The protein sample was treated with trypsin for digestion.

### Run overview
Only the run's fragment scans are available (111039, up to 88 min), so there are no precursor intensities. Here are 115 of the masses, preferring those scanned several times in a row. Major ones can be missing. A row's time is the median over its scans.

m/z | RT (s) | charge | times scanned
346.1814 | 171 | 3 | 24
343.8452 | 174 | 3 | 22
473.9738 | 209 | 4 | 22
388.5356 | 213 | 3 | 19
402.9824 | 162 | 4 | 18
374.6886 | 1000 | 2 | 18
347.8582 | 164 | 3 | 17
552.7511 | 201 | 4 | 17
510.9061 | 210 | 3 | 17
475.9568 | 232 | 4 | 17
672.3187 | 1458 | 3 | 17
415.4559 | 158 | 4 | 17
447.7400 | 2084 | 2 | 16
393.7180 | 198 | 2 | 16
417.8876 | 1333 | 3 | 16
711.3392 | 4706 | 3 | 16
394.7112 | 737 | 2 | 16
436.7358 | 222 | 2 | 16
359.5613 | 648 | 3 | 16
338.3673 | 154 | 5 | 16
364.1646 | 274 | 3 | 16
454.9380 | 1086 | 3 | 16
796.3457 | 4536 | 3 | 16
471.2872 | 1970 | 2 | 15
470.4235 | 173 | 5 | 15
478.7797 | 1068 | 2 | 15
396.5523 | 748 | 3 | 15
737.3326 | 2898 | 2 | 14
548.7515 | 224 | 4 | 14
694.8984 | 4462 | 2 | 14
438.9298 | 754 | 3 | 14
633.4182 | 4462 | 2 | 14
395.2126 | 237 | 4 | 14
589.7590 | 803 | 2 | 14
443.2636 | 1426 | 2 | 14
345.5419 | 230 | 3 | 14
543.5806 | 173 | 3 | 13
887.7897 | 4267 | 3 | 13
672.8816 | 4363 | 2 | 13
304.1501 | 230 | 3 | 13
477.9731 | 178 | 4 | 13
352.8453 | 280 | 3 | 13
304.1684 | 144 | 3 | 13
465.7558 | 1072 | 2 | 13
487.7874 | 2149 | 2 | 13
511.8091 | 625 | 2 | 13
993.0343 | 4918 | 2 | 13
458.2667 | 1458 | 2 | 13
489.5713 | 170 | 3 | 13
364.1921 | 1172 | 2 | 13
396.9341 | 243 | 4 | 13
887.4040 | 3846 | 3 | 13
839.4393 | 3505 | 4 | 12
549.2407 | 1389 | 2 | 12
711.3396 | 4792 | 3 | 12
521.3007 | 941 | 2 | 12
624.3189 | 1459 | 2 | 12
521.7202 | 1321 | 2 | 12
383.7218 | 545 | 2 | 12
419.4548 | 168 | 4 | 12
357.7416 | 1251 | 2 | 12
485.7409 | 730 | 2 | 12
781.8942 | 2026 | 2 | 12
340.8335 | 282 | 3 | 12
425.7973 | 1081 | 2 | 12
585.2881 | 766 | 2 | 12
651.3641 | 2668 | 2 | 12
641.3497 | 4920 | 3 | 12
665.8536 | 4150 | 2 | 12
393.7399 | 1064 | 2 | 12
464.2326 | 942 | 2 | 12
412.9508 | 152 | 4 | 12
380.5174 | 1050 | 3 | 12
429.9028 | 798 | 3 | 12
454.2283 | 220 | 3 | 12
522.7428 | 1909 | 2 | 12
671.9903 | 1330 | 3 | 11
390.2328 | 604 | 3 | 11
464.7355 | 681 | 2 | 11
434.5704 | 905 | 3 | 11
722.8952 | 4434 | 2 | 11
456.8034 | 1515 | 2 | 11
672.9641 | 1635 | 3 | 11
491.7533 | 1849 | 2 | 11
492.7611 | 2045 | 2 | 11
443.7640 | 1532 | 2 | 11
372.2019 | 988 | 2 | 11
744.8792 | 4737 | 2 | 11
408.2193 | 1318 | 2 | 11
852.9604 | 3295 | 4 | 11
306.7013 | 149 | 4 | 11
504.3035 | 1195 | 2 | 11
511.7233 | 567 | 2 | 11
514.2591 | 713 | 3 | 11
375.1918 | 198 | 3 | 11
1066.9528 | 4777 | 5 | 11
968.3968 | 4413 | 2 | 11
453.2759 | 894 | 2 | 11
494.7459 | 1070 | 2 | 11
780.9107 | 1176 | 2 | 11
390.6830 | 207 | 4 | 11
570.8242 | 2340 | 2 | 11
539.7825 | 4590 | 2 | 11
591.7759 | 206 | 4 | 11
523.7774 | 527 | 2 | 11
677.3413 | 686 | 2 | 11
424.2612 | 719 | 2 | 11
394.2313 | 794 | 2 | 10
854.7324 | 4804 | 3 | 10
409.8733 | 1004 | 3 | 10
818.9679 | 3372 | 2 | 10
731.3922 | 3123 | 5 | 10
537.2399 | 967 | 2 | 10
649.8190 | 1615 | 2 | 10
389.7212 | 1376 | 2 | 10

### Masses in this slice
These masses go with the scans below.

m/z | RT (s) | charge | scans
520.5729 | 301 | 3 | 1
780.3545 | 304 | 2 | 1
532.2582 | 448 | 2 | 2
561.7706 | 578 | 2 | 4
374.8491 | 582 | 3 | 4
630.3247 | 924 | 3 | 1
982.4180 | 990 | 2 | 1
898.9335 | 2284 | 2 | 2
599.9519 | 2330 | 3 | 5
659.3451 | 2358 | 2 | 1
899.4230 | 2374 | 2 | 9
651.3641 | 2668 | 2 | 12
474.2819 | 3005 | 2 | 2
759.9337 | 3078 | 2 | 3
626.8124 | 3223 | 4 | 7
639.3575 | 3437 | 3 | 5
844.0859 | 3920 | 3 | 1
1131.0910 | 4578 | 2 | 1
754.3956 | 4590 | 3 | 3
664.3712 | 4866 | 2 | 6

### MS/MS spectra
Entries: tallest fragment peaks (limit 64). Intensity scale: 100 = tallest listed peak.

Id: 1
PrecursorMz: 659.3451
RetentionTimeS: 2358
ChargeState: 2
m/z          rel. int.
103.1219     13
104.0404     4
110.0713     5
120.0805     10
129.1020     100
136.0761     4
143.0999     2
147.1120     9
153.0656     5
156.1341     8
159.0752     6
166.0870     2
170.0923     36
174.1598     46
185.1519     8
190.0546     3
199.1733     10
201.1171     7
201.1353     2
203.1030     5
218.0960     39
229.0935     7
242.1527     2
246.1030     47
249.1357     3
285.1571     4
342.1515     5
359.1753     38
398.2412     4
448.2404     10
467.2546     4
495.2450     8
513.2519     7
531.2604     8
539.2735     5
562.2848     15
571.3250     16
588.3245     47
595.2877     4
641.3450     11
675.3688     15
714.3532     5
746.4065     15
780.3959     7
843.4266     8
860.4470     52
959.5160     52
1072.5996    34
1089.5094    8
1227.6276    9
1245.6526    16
Matched peaks:
m/z 147.11: y(1)
m/z 448.24: y(4)
m/z 562.28: y(5)
m/z 675.37: y(6)
m/z 746.41: y(7)
m/z 860.45: y(8)
m/z 959.52: y(9)
m/z 1072.60: y(10)
m/z 359.18: b(3)
m/z 129.10: y(1)-H2O
m/z 843.43: y(8)-NH3
m/z 342.15: b(3)-NH3
m/z 218.10: a(2)
m/z 285.16: internal-VNA
m/z 398.24: internal-LVNA
Possible peptides:
* NMLVNALNSDVK, probability 99%

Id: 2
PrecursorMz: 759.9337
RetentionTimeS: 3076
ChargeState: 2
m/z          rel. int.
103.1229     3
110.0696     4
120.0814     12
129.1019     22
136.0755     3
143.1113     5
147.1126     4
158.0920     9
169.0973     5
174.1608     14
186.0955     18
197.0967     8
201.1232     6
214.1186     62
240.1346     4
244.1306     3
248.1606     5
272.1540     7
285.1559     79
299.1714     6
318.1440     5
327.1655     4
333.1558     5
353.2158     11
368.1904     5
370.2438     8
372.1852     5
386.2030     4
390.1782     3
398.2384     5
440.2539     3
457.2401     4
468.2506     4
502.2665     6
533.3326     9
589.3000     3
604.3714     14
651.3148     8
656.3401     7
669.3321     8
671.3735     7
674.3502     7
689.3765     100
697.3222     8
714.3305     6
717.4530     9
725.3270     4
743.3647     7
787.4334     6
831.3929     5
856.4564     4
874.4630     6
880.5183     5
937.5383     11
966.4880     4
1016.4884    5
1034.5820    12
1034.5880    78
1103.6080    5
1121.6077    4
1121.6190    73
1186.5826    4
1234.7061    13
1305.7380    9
Matched peaks:
m/z 147.11: y(1)
m/z 248.16: y(2)
m/z 533.33: y(5)
m/z 604.37: y(6)
m/z 717.45: y(7)
m/z 880.52: y(8)
m/z 937.54: y(9)
m/z 1034.59: y(10)
m/z 1121.62: y(11)
m/z 1234.71: y(12)
m/z 1305.74: y(13)
m/z 214.12: b(2)
m/z 285.16: b(3)
m/z 398.24: b(4)
m/z 129.10: y(1)-H2O
m/z 1103.61: y(11)-H2O
m/z 468.25: b(5)-NH3
m/z 370.24: a(4)
m/z 201.12: internal-IS
m/z 244.13: internal-ATA
m/z 299.17: internal-NAI
m/z 318.14: internal-PGY
m/z 386.20: internal-NAIS
m/z 502.27: internal-PGYIA
m/z 136.08: imm(Y)
Possible peptides:
* VNAISPGYIATALTK, probability 99%

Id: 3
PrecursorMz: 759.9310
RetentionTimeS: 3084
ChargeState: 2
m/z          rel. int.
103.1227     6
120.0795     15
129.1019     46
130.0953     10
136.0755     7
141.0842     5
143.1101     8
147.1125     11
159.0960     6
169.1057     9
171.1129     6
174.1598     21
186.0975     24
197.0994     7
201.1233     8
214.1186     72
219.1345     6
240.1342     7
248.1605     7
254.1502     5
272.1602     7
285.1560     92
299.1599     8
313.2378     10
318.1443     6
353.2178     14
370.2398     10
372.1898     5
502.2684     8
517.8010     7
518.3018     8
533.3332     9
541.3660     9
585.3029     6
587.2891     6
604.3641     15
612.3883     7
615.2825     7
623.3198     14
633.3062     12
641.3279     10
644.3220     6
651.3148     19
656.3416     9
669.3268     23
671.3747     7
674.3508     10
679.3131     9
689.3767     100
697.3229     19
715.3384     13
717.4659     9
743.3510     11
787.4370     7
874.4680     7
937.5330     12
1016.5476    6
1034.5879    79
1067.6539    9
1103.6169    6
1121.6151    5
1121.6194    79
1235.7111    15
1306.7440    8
The same precursor as scan 2 and at about the same time. Shared peaks include scan 2's b(3), y(1), y(2), y(5), y(6), y(9), y(10) and y(11).
Matched peaks:
m/z 147.11: y(1)
m/z 248.16: y(2)
m/z 533.33: y(5)
m/z 604.36: y(6)
m/z 937.53: y(9)
m/z 1034.59: y(10)
m/z 517.80: y(10)^2
m/z 1121.62: y(11)
m/z 214.12: b(2)
m/z 285.16: b(3)
m/z 129.10: y(1)-H2O
m/z 1103.62: y(11)-H2O
m/z 254.15: internal-AIS-H2O
m/z 272.16: internal-AIS
m/z 318.14: internal-PGY
m/z 502.27: internal-PGYIA
m/z 136.08: imm(Y)
m/z 518.30: y(10)^2 isotope
Possible peptides:
* VNAISPGYIATALTK, probability 99%

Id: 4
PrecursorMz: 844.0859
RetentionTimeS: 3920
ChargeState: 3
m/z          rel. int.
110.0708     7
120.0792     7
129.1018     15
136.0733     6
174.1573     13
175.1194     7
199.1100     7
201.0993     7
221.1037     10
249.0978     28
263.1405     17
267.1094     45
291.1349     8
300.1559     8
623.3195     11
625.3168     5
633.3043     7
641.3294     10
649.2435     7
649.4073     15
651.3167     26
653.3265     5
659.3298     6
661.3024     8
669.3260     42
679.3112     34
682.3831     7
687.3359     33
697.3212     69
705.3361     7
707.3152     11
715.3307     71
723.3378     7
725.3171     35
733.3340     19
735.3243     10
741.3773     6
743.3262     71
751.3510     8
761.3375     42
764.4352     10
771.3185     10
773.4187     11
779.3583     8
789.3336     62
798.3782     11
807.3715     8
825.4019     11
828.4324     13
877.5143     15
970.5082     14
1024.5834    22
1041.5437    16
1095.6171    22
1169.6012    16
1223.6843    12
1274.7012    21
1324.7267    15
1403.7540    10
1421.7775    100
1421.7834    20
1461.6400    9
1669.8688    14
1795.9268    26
Matched peaks:
m/z 175.12: y(1)
m/z 828.43: y(8)
m/z 970.51: y(10)
m/z 1041.54: y(11)
m/z 1169.60: y(12)
m/z 1795.93: y(18)
m/z 291.13: b(2)
m/z 735.32: b(6)
m/z 741.38: y(15)-NH3^2
m/z 263.14: a(2)
m/z 110.07: imm(H)
m/z 136.07: imm(Y)
Possible peptides:
* [Delta:H(2)C(2)]-TYSELDPSLSEIQAAASSAVTAHR, probability 30%

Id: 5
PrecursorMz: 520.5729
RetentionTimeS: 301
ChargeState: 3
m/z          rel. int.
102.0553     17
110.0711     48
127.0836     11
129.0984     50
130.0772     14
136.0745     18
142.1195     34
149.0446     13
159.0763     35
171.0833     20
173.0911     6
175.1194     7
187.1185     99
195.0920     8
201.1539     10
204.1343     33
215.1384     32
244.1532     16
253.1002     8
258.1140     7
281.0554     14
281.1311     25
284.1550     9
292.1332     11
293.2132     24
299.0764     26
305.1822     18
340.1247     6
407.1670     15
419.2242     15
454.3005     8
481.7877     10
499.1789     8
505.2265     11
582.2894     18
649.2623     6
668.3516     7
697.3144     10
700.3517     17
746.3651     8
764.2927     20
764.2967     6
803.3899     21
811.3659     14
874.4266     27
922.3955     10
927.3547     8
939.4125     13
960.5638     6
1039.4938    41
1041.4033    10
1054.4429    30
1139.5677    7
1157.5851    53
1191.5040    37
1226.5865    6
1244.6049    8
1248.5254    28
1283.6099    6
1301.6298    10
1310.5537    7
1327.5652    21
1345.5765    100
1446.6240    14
Matched peaks:
m/z 204.13: y(2)
m/z 305.18: y(3)
m/z 419.22: y(4)
m/z 582.29: y(5)
m/z 697.31: y(6)
m/z 811.37: y(7)
m/z 939.41: y(8)
m/z 1054.44: y(9)
m/z 1191.50: y(10)
m/z 1248.53: y(11)
m/z 1345.58: y(12)
m/z 1446.62: y(13)
m/z 215.14: b(2)
m/z 922.40: y(8)-NH3
m/z 1327.57: y(12)-H2O
m/z 407.17: internal-PGHD
m/z 110.07: imm(H)
m/z 136.07: imm(Y)
Possible peptides:
* ITPGHDQNDYNTGK, probability 99%

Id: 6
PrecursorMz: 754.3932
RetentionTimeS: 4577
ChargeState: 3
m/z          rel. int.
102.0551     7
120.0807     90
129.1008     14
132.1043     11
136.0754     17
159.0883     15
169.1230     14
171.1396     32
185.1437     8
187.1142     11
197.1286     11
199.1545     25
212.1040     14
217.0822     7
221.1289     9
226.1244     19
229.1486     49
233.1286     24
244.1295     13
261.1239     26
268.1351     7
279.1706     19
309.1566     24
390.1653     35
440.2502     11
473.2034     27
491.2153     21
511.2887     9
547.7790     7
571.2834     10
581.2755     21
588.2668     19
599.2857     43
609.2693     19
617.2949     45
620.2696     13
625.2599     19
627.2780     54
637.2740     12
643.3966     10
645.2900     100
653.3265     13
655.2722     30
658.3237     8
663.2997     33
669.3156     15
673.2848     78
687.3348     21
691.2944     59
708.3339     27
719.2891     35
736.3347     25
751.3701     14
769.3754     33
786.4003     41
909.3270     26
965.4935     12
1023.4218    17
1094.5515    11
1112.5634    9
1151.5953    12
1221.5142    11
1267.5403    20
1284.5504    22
Matched peaks:
m/z 132.10: y(1)
m/z 279.17: y(2)
m/z 769.38: y(6)
m/z 965.49: y(8)
m/z 687.33: b(7)
m/z 786.40: b(8)
m/z 1112.56: b(11)
m/z 751.37: y(6)-H2O
m/z 669.32: b(7)-H2O
m/z 1094.55: b(11)-H2O
m/z 102.06: imm(E)
m/z 120.08: imm(F)
m/z 136.08: imm(Y)
Possible peptides:
* VVSTEGNVPQTLAPVPYETFI, probability 90%

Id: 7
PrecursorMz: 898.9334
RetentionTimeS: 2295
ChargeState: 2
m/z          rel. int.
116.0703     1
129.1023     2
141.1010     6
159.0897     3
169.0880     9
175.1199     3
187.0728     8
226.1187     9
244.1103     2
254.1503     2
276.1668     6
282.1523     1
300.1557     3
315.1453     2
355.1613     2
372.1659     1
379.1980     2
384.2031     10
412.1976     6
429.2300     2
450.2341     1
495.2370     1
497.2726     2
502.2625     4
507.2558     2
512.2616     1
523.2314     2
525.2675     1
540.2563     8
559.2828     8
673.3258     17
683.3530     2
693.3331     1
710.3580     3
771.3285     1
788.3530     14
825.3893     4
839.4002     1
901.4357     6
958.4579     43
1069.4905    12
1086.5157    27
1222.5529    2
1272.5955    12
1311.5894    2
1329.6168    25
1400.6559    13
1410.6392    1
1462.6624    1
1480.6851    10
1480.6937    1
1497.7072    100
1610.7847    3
Matched peaks:
m/z 175.12: y(1)
m/z 276.17: y(2)
m/z 502.26: y(4)
m/z 559.28: y(5)
m/z 673.33: y(6)
m/z 788.35: y(7)
m/z 901.44: y(8)
m/z 958.46: y(9)
m/z 1086.52: y(10)
m/z 1272.60: y(11)
m/z 1329.62: y(12)
m/z 1400.66: y(13)
m/z 1497.71: y(14)
m/z 1610.78: y(15)
m/z 187.07: b(2)
m/z 300.16: b(3)
m/z 525.27: b(6)
m/z 839.40: b(8)
m/z 771.33: y(7)-NH3
m/z 1069.49: y(10)-NH3
m/z 1480.69: y(14)-NH3
m/z 379.20: b(4)-H2O
m/z 450.23: b(5)-H2O
m/z 507.26: b(6)-H2O
m/z 693.33: b(7)-H2O
m/z 497.27: a(6)
m/z 226.12: internal-PAG
m/z 244.11: internal-GW
m/z 315.15: internal-WQ
m/z 372.17: internal-GWQ
m/z 412.20: internal-PAGW
m/z 540.26: internal-PAGWQ
m/z 159.09: imm(W)
Possible peptides:
* EGIPAGWQGLDNGPETR, probability 99%

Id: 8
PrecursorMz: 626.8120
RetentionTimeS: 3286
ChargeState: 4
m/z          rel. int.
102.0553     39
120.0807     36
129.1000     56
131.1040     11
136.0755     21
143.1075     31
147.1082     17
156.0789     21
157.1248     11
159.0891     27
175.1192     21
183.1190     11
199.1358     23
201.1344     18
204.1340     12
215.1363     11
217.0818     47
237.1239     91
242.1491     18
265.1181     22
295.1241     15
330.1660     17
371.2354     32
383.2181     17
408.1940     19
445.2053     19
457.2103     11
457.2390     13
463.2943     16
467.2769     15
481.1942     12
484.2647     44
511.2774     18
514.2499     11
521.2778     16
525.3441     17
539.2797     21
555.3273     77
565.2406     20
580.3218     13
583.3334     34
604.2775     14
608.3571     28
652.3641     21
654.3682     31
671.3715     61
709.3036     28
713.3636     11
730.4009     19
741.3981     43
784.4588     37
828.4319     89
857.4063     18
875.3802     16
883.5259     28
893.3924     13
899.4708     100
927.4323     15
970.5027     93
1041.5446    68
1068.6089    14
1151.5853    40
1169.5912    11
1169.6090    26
Matched peaks:
m/z 175.12: y(1)
m/z 383.22: y(3)
m/z 484.26: y(4)
m/z 583.33: y(5)
m/z 654.37: y(6)
m/z 741.40: y(7)
m/z 828.43: y(8)
m/z 899.47: y(9)
m/z 970.50: y(10)
m/z 1041.54: y(11)
m/z 521.28: y(11)^2
m/z 1169.61: y(12)
m/z 265.12: b(2)
m/z 481.19: b(4)
m/z 709.30: b(6)
m/z 893.39: b(8)
m/z 1151.59: y(12)-H2O
m/z 875.38: b(8)-H2O
m/z 237.12: a(2)
m/z 217.08: internal-SE
m/z 242.15: internal-IQ
m/z 330.17: internal-SEL
m/z 514.25: internal-PSLSE
m/z 102.06: imm(E)
m/z 136.08: imm(Y)
Possible peptides:
* TYSELDPSLSEIQAAASSAVTAHR, probability 99%

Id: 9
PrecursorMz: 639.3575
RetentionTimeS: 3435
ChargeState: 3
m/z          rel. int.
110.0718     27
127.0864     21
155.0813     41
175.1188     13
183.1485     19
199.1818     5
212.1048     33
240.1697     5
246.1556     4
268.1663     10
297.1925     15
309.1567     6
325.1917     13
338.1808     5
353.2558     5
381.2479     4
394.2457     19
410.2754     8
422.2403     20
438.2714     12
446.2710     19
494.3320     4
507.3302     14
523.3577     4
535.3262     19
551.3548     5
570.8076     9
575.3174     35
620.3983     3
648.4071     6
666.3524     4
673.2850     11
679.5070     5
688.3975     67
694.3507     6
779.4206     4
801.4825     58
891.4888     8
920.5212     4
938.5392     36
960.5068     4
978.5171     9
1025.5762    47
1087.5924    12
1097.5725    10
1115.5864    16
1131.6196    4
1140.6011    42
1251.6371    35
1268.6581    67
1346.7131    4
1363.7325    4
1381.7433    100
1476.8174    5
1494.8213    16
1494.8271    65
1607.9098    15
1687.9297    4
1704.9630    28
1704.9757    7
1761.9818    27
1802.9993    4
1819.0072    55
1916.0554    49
Matched peaks:
m/z 175.12: y(1)
m/z 246.16: y(2)
m/z 446.27: y(4)
m/z 575.32: y(5)
m/z 688.40: y(6)
m/z 801.48: y(7)
m/z 938.54: y(8)
m/z 1025.58: y(9)
m/z 1140.60: y(10)
m/z 570.81: y(10)^2
m/z 1268.66: y(11)
m/z 1381.74: y(12)
m/z 1494.83: y(13)
m/z 1607.91: y(14)
m/z 1704.96: y(15)
m/z 1761.98: y(16)
m/z 1819.01: y(17)
m/z 155.08: b(2)
m/z 212.10: b(3)
m/z 309.16: b(4)
m/z 422.24: b(5)
m/z 535.33: b(6)
m/z 648.41: b(7)
m/z 891.49: b(9)
m/z 978.52: b(10)
m/z 1115.59: b(11)
m/z 779.42: b(15)^2
m/z 920.52: y(8)-H2O
m/z 1251.64: y(11)-NH3
m/z 1363.73: y(12)-H2O
m/z 1476.82: y(13)-H2O
m/z 1687.93: y(15)-NH3
m/z 960.51: b(10)-H2O
m/z 1097.57: b(11)-H2O
m/z 127.09: a(2)
m/z 394.25: a(5)
m/z 507.33: a(6)
m/z 1087.59: a(11)
m/z 1916.06: prec
m/z 268.17: internal-GPI
m/z 338.18: internal-SHL
m/z 381.25: internal-GPIL
m/z 110.07: imm(H)
Possible peptides:
* PGGPILLQDSHLIESLAR, probability 99%

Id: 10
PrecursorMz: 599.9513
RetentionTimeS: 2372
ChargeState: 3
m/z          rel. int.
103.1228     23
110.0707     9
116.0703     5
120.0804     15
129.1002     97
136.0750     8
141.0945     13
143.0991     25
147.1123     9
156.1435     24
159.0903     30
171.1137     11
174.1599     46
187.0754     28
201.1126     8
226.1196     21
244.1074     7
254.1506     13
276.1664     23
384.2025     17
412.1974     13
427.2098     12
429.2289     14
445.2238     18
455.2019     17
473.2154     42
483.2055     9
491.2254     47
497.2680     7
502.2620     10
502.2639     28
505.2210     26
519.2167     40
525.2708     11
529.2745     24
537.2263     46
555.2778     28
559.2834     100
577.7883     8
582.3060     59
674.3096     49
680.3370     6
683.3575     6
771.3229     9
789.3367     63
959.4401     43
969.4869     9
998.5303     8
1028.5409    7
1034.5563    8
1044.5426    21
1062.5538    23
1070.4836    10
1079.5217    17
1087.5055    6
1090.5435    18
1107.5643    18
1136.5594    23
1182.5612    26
Compared with scan 7, this peptide measures about 0.98 Da heavier. Recurring here: that scan's b(6), y(2), y(4) and y(5). Moved by the same mass: that scan's y(6) to 674.31, y(7) to 789.34, y(9) to 959.44, y(10) to 1087.51.
Matched peaks:
m/z 276.17: y(2)
m/z 502.26: y(4)
m/z 559.28: y(5)
m/z 674.31: y(6)
m/z 789.34: y(7)
m/z 959.44: y(9)
m/z 1087.51: y(10)
m/z 525.27: b(6)
m/z 771.32: y(7)-H2O
m/z 1070.48: y(10)-NH3
m/z 497.27: a(6)
m/z 226.12: internal-PAG
m/z 412.20: internal-PAGW
m/z 159.09: imm(W)
Possible peptides:
* EGIPAGWQGLDN[Deamidated]GPETR, probability 99%

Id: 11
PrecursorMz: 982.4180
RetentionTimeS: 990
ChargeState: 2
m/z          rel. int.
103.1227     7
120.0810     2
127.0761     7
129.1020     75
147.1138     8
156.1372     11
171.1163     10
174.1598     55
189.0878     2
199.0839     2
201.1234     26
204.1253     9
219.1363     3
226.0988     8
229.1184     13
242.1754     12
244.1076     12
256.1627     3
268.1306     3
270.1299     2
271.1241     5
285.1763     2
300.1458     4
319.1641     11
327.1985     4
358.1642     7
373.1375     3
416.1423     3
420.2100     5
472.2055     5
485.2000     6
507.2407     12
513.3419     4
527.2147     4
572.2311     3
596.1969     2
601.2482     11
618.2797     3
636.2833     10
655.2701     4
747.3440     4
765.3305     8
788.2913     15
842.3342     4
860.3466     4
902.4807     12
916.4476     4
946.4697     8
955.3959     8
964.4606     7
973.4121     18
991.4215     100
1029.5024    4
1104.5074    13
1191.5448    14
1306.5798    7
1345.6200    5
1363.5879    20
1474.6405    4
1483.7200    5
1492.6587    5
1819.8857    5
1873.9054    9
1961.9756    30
Matched peaks:
m/z 147.11: y(1)
m/z 319.16: y(3)
m/z 420.21: y(4)
m/z 507.24: y(5)
m/z 636.28: y(6)
m/z 765.33: y(7)
m/z 991.42: y(9)
m/z 1104.51: y(10)
m/z 1191.54: y(11)
m/z 1306.58: y(12)
m/z 1363.59: y(13)
m/z 229.12: b(2)
m/z 358.16: b(3)
m/z 472.21: b(4)
m/z 601.25: b(5)
m/z 973.41: b(9)
m/z 129.10: y(1)-H2O
m/z 618.28: y(6)-H2O
m/z 1474.64: y(14)-H2O
m/z 955.40: b(9)-H2O
m/z 201.12: a(2)
m/z 189.09: internal-ST
m/z 373.14: internal-ENE
m/z 416.14: internal-NEGD
Possible peptides:
* DIENEGDSLPEEESTN[Deamidated]GK, probability 95%

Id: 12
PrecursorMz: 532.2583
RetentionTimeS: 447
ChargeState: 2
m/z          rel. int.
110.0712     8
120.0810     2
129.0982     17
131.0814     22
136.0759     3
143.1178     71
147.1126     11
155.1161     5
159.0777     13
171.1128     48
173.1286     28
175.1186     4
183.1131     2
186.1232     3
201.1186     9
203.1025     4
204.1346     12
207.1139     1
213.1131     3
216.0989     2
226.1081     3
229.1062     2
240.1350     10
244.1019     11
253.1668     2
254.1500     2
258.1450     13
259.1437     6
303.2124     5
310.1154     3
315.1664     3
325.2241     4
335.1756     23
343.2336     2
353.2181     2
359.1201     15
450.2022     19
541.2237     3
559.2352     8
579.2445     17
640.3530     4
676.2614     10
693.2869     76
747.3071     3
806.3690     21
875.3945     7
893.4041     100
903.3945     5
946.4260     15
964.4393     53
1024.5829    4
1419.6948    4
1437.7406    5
Matched peaks:
m/z 147.11: y(1)
m/z 204.13: y(2)
m/z 335.18: y(3)
m/z 450.20: y(4)
m/z 579.24: y(5)
m/z 693.29: y(6)
m/z 806.37: y(7)
m/z 893.40: y(8)
m/z 964.44: y(9)
m/z 171.11: b(2)
m/z 258.15: b(3)
m/z 186.12: y(2)-H2O
m/z 676.26: y(6)-NH3
m/z 875.39: y(8)-H2O
m/z 946.43: y(9)-H2O
m/z 240.14: b(3)-H2O
m/z 353.22: b(4)-H2O
m/z 143.12: a(2)
m/z 131.08: internal-AS-CO
m/z 159.08: internal-AS
m/z 315.17: internal-SIN
m/z 359.12: internal-NED
Possible peptides:
* VASINEDMGK, probability 99%

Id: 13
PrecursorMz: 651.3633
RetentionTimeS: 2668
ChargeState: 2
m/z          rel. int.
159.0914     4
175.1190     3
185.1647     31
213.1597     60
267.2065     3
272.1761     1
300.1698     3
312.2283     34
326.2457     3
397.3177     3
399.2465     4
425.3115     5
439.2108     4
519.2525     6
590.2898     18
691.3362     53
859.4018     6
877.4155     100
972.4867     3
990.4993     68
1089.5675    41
Matched peaks:
m/z 175.12: y(1)
m/z 519.25: y(4)
m/z 590.29: y(5)
m/z 691.34: y(6)
m/z 877.42: y(7)
m/z 439.21: y(7)^2
m/z 990.50: y(8)
m/z 1089.57: y(9)
m/z 213.16: b(2)
m/z 312.23: b(3)
m/z 425.31: b(4)
m/z 859.40: y(7)-H2O
m/z 972.49: y(8)-H2O
m/z 185.16: a(2)
m/z 397.32: a(4)
m/z 272.18: internal-LW-CO
m/z 300.17: internal-LW
m/z 326.25: internal-LVL
m/z 159.09: imm(W)
Possible peptides:
* VLVLWTANTER, probability 98%

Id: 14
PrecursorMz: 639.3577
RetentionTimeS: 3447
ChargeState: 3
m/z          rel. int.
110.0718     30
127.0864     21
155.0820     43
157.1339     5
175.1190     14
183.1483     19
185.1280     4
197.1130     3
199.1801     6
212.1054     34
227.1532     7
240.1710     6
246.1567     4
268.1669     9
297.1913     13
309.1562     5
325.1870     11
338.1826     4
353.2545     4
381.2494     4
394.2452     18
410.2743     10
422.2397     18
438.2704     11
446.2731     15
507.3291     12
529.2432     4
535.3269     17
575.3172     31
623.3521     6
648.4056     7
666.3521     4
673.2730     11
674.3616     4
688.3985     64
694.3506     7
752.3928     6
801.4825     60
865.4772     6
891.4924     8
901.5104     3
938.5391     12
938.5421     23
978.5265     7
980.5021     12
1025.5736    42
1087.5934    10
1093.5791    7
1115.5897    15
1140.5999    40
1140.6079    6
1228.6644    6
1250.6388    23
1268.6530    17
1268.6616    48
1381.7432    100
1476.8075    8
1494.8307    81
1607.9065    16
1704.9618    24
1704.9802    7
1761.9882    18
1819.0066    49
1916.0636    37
Same precursor as scan 9 and at about the same time. Shared peaks include scan 9's y(10), y(11), y(12), y(13), y(14), y(15), y(16) and y(17).
Matched peaks:
m/z 175.12: y(1)
m/z 246.16: y(2)
m/z 446.27: y(4)
m/z 575.32: y(5)
m/z 688.40: y(6)
m/z 801.48: y(7)
m/z 938.54: y(8)
m/z 1025.57: y(9)
m/z 1140.60: y(10)
m/z 1268.66: y(11)
m/z 1381.74: y(12)
m/z 1494.83: y(13)
m/z 1607.91: y(14)
m/z 1704.96: y(15)
m/z 1761.99: y(16)
m/z 1819.01: y(17)
m/z 155.08: b(2)
m/z 212.11: b(3)
m/z 309.16: b(4)
m/z 422.24: b(5)
m/z 535.33: b(6)
m/z 648.41: b(7)
m/z 891.49: b(9)
m/z 978.53: b(10)
m/z 1115.59: b(11)
m/z 1228.66: b(12)
m/z 1250.64: y(11)-H2O
m/z 1476.81: y(13)-H2O
m/z 127.09: a(2)
m/z 394.25: a(5)
m/z 507.33: a(6)
m/z 1087.59: a(11)
m/z 1916.06: prec
m/z 157.13: internal-LA-CO
m/z 185.13: internal-LA
m/z 268.17: internal-GPI
m/z 325.19: internal-GGPI
m/z 338.18: internal-SHL
m/z 381.25: internal-GPIL
m/z 110.07: imm(H)
Possible peptides:
* PGGPILLQDSHLIESLAR, probability 99%

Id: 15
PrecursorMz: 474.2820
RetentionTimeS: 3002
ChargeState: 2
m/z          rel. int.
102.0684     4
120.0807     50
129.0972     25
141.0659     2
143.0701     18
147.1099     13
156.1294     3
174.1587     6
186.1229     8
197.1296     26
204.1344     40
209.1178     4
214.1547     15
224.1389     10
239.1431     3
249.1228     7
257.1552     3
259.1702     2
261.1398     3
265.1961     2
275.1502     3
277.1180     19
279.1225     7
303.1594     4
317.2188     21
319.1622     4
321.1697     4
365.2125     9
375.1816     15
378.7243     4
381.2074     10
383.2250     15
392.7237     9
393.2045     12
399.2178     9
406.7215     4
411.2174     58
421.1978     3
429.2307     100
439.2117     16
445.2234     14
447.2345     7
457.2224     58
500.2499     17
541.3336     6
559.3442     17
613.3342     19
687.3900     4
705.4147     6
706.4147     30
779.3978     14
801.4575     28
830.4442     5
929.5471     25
Matched peaks:
m/z 204.13: y(2)
m/z 317.22: y(3)
m/z 559.34: y(5)
m/z 706.41: y(6)
m/z 801.46: b(7)
m/z 186.12: y(2)-H2O
m/z 541.33: y(5)-H2O
m/z 224.14: b(2)-H2O
m/z 500.25: b(4)-H2O
m/z 613.33: b(5)-H2O
m/z 214.15: a(2)
m/z 120.08: imm(F)
Possible peptides:
* QLFELLGK, probability 98%

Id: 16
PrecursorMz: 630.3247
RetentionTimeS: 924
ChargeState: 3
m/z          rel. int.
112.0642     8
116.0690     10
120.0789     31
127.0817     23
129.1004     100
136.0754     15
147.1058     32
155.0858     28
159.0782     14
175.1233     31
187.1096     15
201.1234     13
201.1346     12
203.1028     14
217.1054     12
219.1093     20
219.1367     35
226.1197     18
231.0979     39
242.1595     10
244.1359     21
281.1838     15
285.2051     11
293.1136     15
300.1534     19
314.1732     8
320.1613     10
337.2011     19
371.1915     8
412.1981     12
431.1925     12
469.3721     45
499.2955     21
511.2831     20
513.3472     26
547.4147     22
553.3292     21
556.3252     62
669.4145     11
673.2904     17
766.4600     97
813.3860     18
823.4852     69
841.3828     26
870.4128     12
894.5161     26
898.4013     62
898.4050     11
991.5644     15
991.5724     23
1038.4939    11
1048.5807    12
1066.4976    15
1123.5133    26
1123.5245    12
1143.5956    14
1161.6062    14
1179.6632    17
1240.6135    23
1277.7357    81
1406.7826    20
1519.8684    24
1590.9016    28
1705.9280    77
Matched peaks:
m/z 499.30: y(5)
m/z 556.33: y(6)
m/z 669.41: y(7)
m/z 766.46: y(8)
m/z 823.49: y(9)
m/z 894.52: y(10)
m/z 991.56: y(11)
m/z 1048.58: y(12)
m/z 673.29: b(7)
m/z 841.38: b(9)
m/z 898.40: b(10)
m/z 1066.50: b(12)
m/z 1123.51: b(13)
m/z 813.39: a(9)
m/z 870.41: a(10)
m/z 1038.49: a(12)
m/z 226.12: internal-GPA
Possible peptides:
* GDRGETGPAGPAGPIGPVGAR, probability 90%

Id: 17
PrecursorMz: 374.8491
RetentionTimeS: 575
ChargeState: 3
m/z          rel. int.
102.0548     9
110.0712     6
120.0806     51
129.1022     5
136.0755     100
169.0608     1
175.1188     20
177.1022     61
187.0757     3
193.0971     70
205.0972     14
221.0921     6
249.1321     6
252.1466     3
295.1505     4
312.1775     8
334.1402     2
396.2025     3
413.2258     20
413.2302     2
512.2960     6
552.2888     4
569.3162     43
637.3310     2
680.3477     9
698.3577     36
Matched peaks:
m/z 175.12: y(1)
m/z 312.18: y(2)
m/z 413.23: y(3)
m/z 512.30: y(4)
m/z 569.32: y(5)
m/z 698.36: y(6)
m/z 221.09: b(2)
m/z 295.15: y(2)-NH3
m/z 396.20: y(3)-NH3
m/z 552.29: y(5)-NH3
m/z 680.35: y(6)-H2O
m/z 193.10: a(2)
m/z 177.10: internal-GF-CO
m/z 205.10: internal-GF
m/z 334.14: internal-GFE
m/z 102.05: imm(E)
m/z 110.07: imm(H)
m/z 120.08: imm(F)
m/z 136.08: imm(Y)
Possible peptides:
* GYGFEGVTHR, probability 99%

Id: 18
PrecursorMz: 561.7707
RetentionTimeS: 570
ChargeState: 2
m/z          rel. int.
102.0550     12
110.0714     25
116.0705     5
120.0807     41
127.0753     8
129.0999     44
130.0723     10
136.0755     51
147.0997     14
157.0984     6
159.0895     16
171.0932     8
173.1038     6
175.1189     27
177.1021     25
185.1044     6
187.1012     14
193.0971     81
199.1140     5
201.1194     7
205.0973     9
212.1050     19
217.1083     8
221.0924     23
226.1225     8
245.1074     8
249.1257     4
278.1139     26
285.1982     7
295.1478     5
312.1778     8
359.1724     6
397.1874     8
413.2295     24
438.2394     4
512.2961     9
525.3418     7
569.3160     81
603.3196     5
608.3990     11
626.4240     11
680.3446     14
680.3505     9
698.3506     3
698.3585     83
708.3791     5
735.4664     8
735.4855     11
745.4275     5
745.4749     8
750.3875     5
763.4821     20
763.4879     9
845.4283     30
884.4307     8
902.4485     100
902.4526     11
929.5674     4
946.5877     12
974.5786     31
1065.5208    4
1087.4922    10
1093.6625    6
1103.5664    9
The same neutral mass as scan 17, in a different charge state and at about the same time. The peaks in common include that scan's b(2), y(1), y(2), y(3), y(4), y(5) and y(6).
Matched peaks:
m/z 175.12: y(1)
m/z 312.18: y(2)
m/z 413.23: y(3)
m/z 512.30: y(4)
m/z 569.32: y(5)
m/z 698.36: y(6)
m/z 845.43: y(7)
m/z 902.45: y(8)
m/z 1065.52: y(9)
m/z 221.09: b(2)
m/z 278.11: b(3)
m/z 680.34: y(6)-H2O
m/z 884.43: y(8)-H2O
m/z 193.10: a(2)
m/z 157.10: internal-GV
m/z 177.10: internal-GF-CO
m/z 205.10: internal-GF
m/z 102.06: imm(E)
m/z 110.07: imm(H)
m/z 120.08: imm(F)
m/z 136.08: imm(Y)
Possible peptides:
* GYGFEGVTHR, probability 99%

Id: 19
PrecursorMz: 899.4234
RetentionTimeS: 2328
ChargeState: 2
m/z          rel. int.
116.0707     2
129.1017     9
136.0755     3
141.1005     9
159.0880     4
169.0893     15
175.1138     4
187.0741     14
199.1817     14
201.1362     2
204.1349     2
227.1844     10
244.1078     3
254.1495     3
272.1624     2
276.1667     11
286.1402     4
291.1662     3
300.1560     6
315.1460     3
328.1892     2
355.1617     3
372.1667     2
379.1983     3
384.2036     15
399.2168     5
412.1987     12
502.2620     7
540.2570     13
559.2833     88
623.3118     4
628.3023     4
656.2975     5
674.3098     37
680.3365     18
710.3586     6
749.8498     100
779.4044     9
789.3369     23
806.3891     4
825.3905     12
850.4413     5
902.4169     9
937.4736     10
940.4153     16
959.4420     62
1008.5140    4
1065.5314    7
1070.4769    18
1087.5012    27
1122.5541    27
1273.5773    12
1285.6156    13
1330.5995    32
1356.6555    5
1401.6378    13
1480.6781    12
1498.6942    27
Same neutral mass as scan 10, in a different charge state. The peaks in common include that scan's y(2), y(4), y(5), y(6), y(7), y(9) and y(10).
Matched peaks:
m/z 276.17: y(2)
m/z 502.26: y(4)
m/z 559.28: y(5)
m/z 674.31: y(6)
m/z 789.34: y(7)
m/z 902.42: y(8)
m/z 959.44: y(9)
m/z 1087.50: y(10)
m/z 1273.58: y(11)
m/z 1330.60: y(12)
m/z 1401.64: y(13)
m/z 1498.69: y(14)
m/z 749.85: y(14)^2
m/z 806.39: y(15)^2
m/z 187.07: b(2)
m/z 300.16: b(3)
m/z 656.30: y(6)-H2O
m/z 1070.48: y(10)-NH3
m/z 1480.68: y(14)-H2O
m/z 379.20: b(4)-H2O
m/z 272.16: a(3)
m/z 244.11: internal-GW
m/z 286.14: internal-GLD
m/z 315.15: internal-WQ
m/z 372.17: internal-GWQ
m/z 412.20: internal-PAGW
m/z 540.26: internal-PAGWQ
Possible peptides:
* EGIPAGWQGLDN[Deamidated]GPETR, probability 99%

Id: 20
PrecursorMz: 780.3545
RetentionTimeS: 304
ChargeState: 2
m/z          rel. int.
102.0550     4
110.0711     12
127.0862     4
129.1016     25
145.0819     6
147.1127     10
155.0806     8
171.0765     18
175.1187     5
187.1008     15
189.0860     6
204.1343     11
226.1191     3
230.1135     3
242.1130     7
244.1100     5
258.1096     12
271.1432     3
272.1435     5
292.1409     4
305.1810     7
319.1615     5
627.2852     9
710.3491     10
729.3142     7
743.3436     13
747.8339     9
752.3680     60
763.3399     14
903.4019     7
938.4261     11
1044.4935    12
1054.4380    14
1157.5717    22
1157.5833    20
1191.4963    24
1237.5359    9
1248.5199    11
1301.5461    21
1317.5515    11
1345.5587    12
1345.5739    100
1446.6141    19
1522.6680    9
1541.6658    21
The same neutral mass as scan 5, in a different charge state and at about the same time. The peaks in common include that scan's y(2), y(3), y(9), y(10), y(11), y(12) and y(13).
Matched peaks:
m/z 147.11: y(1)
m/z 204.13: y(2)
m/z 305.18: y(3)
m/z 1054.44: y(9)
m/z 1191.50: y(10)
m/z 1248.52: y(11)
m/z 1345.57: y(12)
m/z 1446.61: y(13)
m/z 129.10: y(1)-H2O
m/z 1237.54: b(11)-H2O
m/z 292.14: internal-PGH
m/z 110.07: imm(H)
Possible peptides:
* ITPGHDQNDYNTGK, probability 99%

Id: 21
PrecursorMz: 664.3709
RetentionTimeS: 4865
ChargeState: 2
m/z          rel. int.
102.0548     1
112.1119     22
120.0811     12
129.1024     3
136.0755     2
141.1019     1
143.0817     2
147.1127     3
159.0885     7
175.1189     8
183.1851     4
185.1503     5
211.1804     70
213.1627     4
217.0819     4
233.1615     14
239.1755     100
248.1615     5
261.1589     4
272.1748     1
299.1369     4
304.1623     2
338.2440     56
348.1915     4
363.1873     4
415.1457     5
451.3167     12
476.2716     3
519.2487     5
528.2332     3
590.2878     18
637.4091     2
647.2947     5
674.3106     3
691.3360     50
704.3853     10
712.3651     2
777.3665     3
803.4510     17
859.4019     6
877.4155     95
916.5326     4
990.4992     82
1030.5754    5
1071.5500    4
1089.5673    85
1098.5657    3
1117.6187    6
Compared with scan 13, the neutral mass is about 26.02 Da heavier. Shared peaks include that scan's y(1), y(4), y(5), y(6), y(7), y(8) and y(9). Shifted by that mass: scan 13's b(2) to 239.18, b(3) to 338.24.
Matched peaks:
m/z 175.12: y(1)
m/z 304.16: y(2)
m/z 519.25: y(4)
m/z 590.29: y(5)
m/z 691.34: y(6)
m/z 877.42: y(7)
m/z 990.50: y(8)
m/z 1089.57: y(9)
m/z 239.18: b(2)
m/z 338.24: b(3)
m/z 637.41: b(5)
m/z 674.31: y(6)-NH3
m/z 859.40: y(7)-H2O
m/z 1071.55: y(9)-H2O
m/z 211.18: a(2)
m/z 102.05: imm(E)
Possible peptides:
* [Delta:H(2)C(2)]-VLVLWTANTER, probability 70%
* [Delta:H(2)C(2)]-VIVLWTANTER, probability 15%

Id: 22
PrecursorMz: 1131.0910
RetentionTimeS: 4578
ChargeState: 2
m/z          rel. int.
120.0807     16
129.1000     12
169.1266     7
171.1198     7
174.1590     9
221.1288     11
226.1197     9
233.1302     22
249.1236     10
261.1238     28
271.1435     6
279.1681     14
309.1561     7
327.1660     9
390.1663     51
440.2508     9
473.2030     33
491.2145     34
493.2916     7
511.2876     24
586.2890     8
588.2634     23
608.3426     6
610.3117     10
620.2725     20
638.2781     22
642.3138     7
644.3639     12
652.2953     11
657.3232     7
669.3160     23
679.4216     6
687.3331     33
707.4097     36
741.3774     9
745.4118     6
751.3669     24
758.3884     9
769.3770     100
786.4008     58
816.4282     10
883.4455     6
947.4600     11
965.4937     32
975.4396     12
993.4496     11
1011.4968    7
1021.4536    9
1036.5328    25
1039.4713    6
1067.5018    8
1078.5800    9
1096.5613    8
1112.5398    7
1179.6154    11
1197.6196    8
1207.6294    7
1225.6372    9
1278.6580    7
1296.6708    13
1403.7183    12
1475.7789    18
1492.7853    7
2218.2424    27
The same neutral mass as scan 6, at another charge and at about the same time. Shared peaks include that scan's b(7), b(8), b(11), y(2), y(6) and y(8).
Matched peaks:
m/z 279.17: y(2)
m/z 769.38: y(6)
m/z 965.49: y(8)
m/z 1036.53: y(9)
m/z 1475.78: y(13)
m/z 687.33: b(7)
m/z 786.40: b(8)
m/z 883.45: b(9)
m/z 1011.50: b(10)
m/z 1112.54: b(11)
m/z 1225.64: b(12)
m/z 1296.67: b(13)
m/z 1492.79: b(15)
m/z 751.37: y(6)-H2O
m/z 669.32: b(7)-H2O
m/z 1207.63: b(12)-H2O
m/z 1278.66: b(13)-H2O
m/z 309.16: internal-PQT-H2O
m/z 327.17: internal-PQT
m/z 390.17: internal-PYE
m/z 440.25: internal-PQTL
m/z 491.21: internal-PYET
m/z 511.29: internal-PQTLA
m/z 586.29: internal-PVPYE
m/z 638.28: internal-PYETF
m/z 120.08: imm(F)
Possible peptides:
* VVSTEGNVPQTLAPVPYETFI, probability 90%

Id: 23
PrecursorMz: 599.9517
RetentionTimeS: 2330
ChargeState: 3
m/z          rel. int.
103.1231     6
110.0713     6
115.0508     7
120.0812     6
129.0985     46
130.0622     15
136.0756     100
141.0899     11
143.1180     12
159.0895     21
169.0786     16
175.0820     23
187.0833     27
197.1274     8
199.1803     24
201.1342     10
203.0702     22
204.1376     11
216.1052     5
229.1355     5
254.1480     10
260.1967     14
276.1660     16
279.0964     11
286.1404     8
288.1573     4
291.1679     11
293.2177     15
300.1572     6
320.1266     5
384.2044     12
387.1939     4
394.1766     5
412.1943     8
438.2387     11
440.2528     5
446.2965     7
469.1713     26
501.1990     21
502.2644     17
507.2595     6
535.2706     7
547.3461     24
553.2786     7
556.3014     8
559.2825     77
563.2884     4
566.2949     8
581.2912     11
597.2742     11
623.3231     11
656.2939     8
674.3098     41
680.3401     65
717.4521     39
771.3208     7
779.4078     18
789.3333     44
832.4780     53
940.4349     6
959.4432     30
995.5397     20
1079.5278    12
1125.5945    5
The same neutral mass as scan 19, at another charge and at about the same time. The peaks in common include that scan's b(3), y(2), y(4), y(5), y(6), y(7) and y(9).
Matched peaks:
m/z 276.17: y(2)
m/z 502.26: y(4)
m/z 559.28: y(5)
m/z 674.31: y(6)
m/z 789.33: y(7)
m/z 959.44: y(9)
m/z 300.16: b(3)
m/z 387.19: y(3)-H2O
m/z 656.29: y(6)-H2O
m/z 771.32: y(7)-H2O
m/z 507.26: b(6)-H2O
m/z 286.14: internal-GLD
m/z 412.19: internal-PAGW
m/z 597.27: internal-PAGWQG
m/z 159.09: imm(W)
Possible peptides:
* EGIPAGWQGLDN[Deamidated]GPETR, probability 90%

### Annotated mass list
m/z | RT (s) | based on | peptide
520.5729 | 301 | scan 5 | ITPGHDQNDYNTGK
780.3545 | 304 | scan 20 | ITPGHDQNDYNTGK
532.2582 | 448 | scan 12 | VASINEDMGK
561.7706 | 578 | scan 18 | GYGFEGVTHR
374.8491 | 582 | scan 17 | GYGFEGVTHR
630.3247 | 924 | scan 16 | GDRGETGPAGPAGPIGPVGAR
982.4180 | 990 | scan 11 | DIENEGDSLPEEESTN[Deamidated]GK
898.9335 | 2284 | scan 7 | EGIPAGWQGLDNGPETR
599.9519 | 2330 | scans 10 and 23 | EGIPAGWQGLDN[Deamidated]GPETR
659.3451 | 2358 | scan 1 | NMLVNALNSDVK
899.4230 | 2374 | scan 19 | EGIPAGWQGLDN[Deamidated]GPETR
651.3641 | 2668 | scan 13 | VLVLWTANTER
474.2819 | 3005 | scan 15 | QLFELLGK
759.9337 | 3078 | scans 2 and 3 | VNAISPGYIATALTK
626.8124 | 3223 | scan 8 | TYSELDPSLSEIQAAASSAVTAHR
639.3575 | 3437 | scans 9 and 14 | PGGPILLQDSHLIESLAR
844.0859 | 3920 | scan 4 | [Delta:H(2)C(2)]-TYSELDPSLSEIQAAASSAVTAHR (only a guess)
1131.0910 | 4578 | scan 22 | VVSTEGNVPQTLAPVPYETFI
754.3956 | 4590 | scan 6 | VVSTEGNVPQTLAPVPYETFI
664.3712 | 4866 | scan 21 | [Delta:H(2)C(2)]-VLVLWTANTER (I or L uncertain)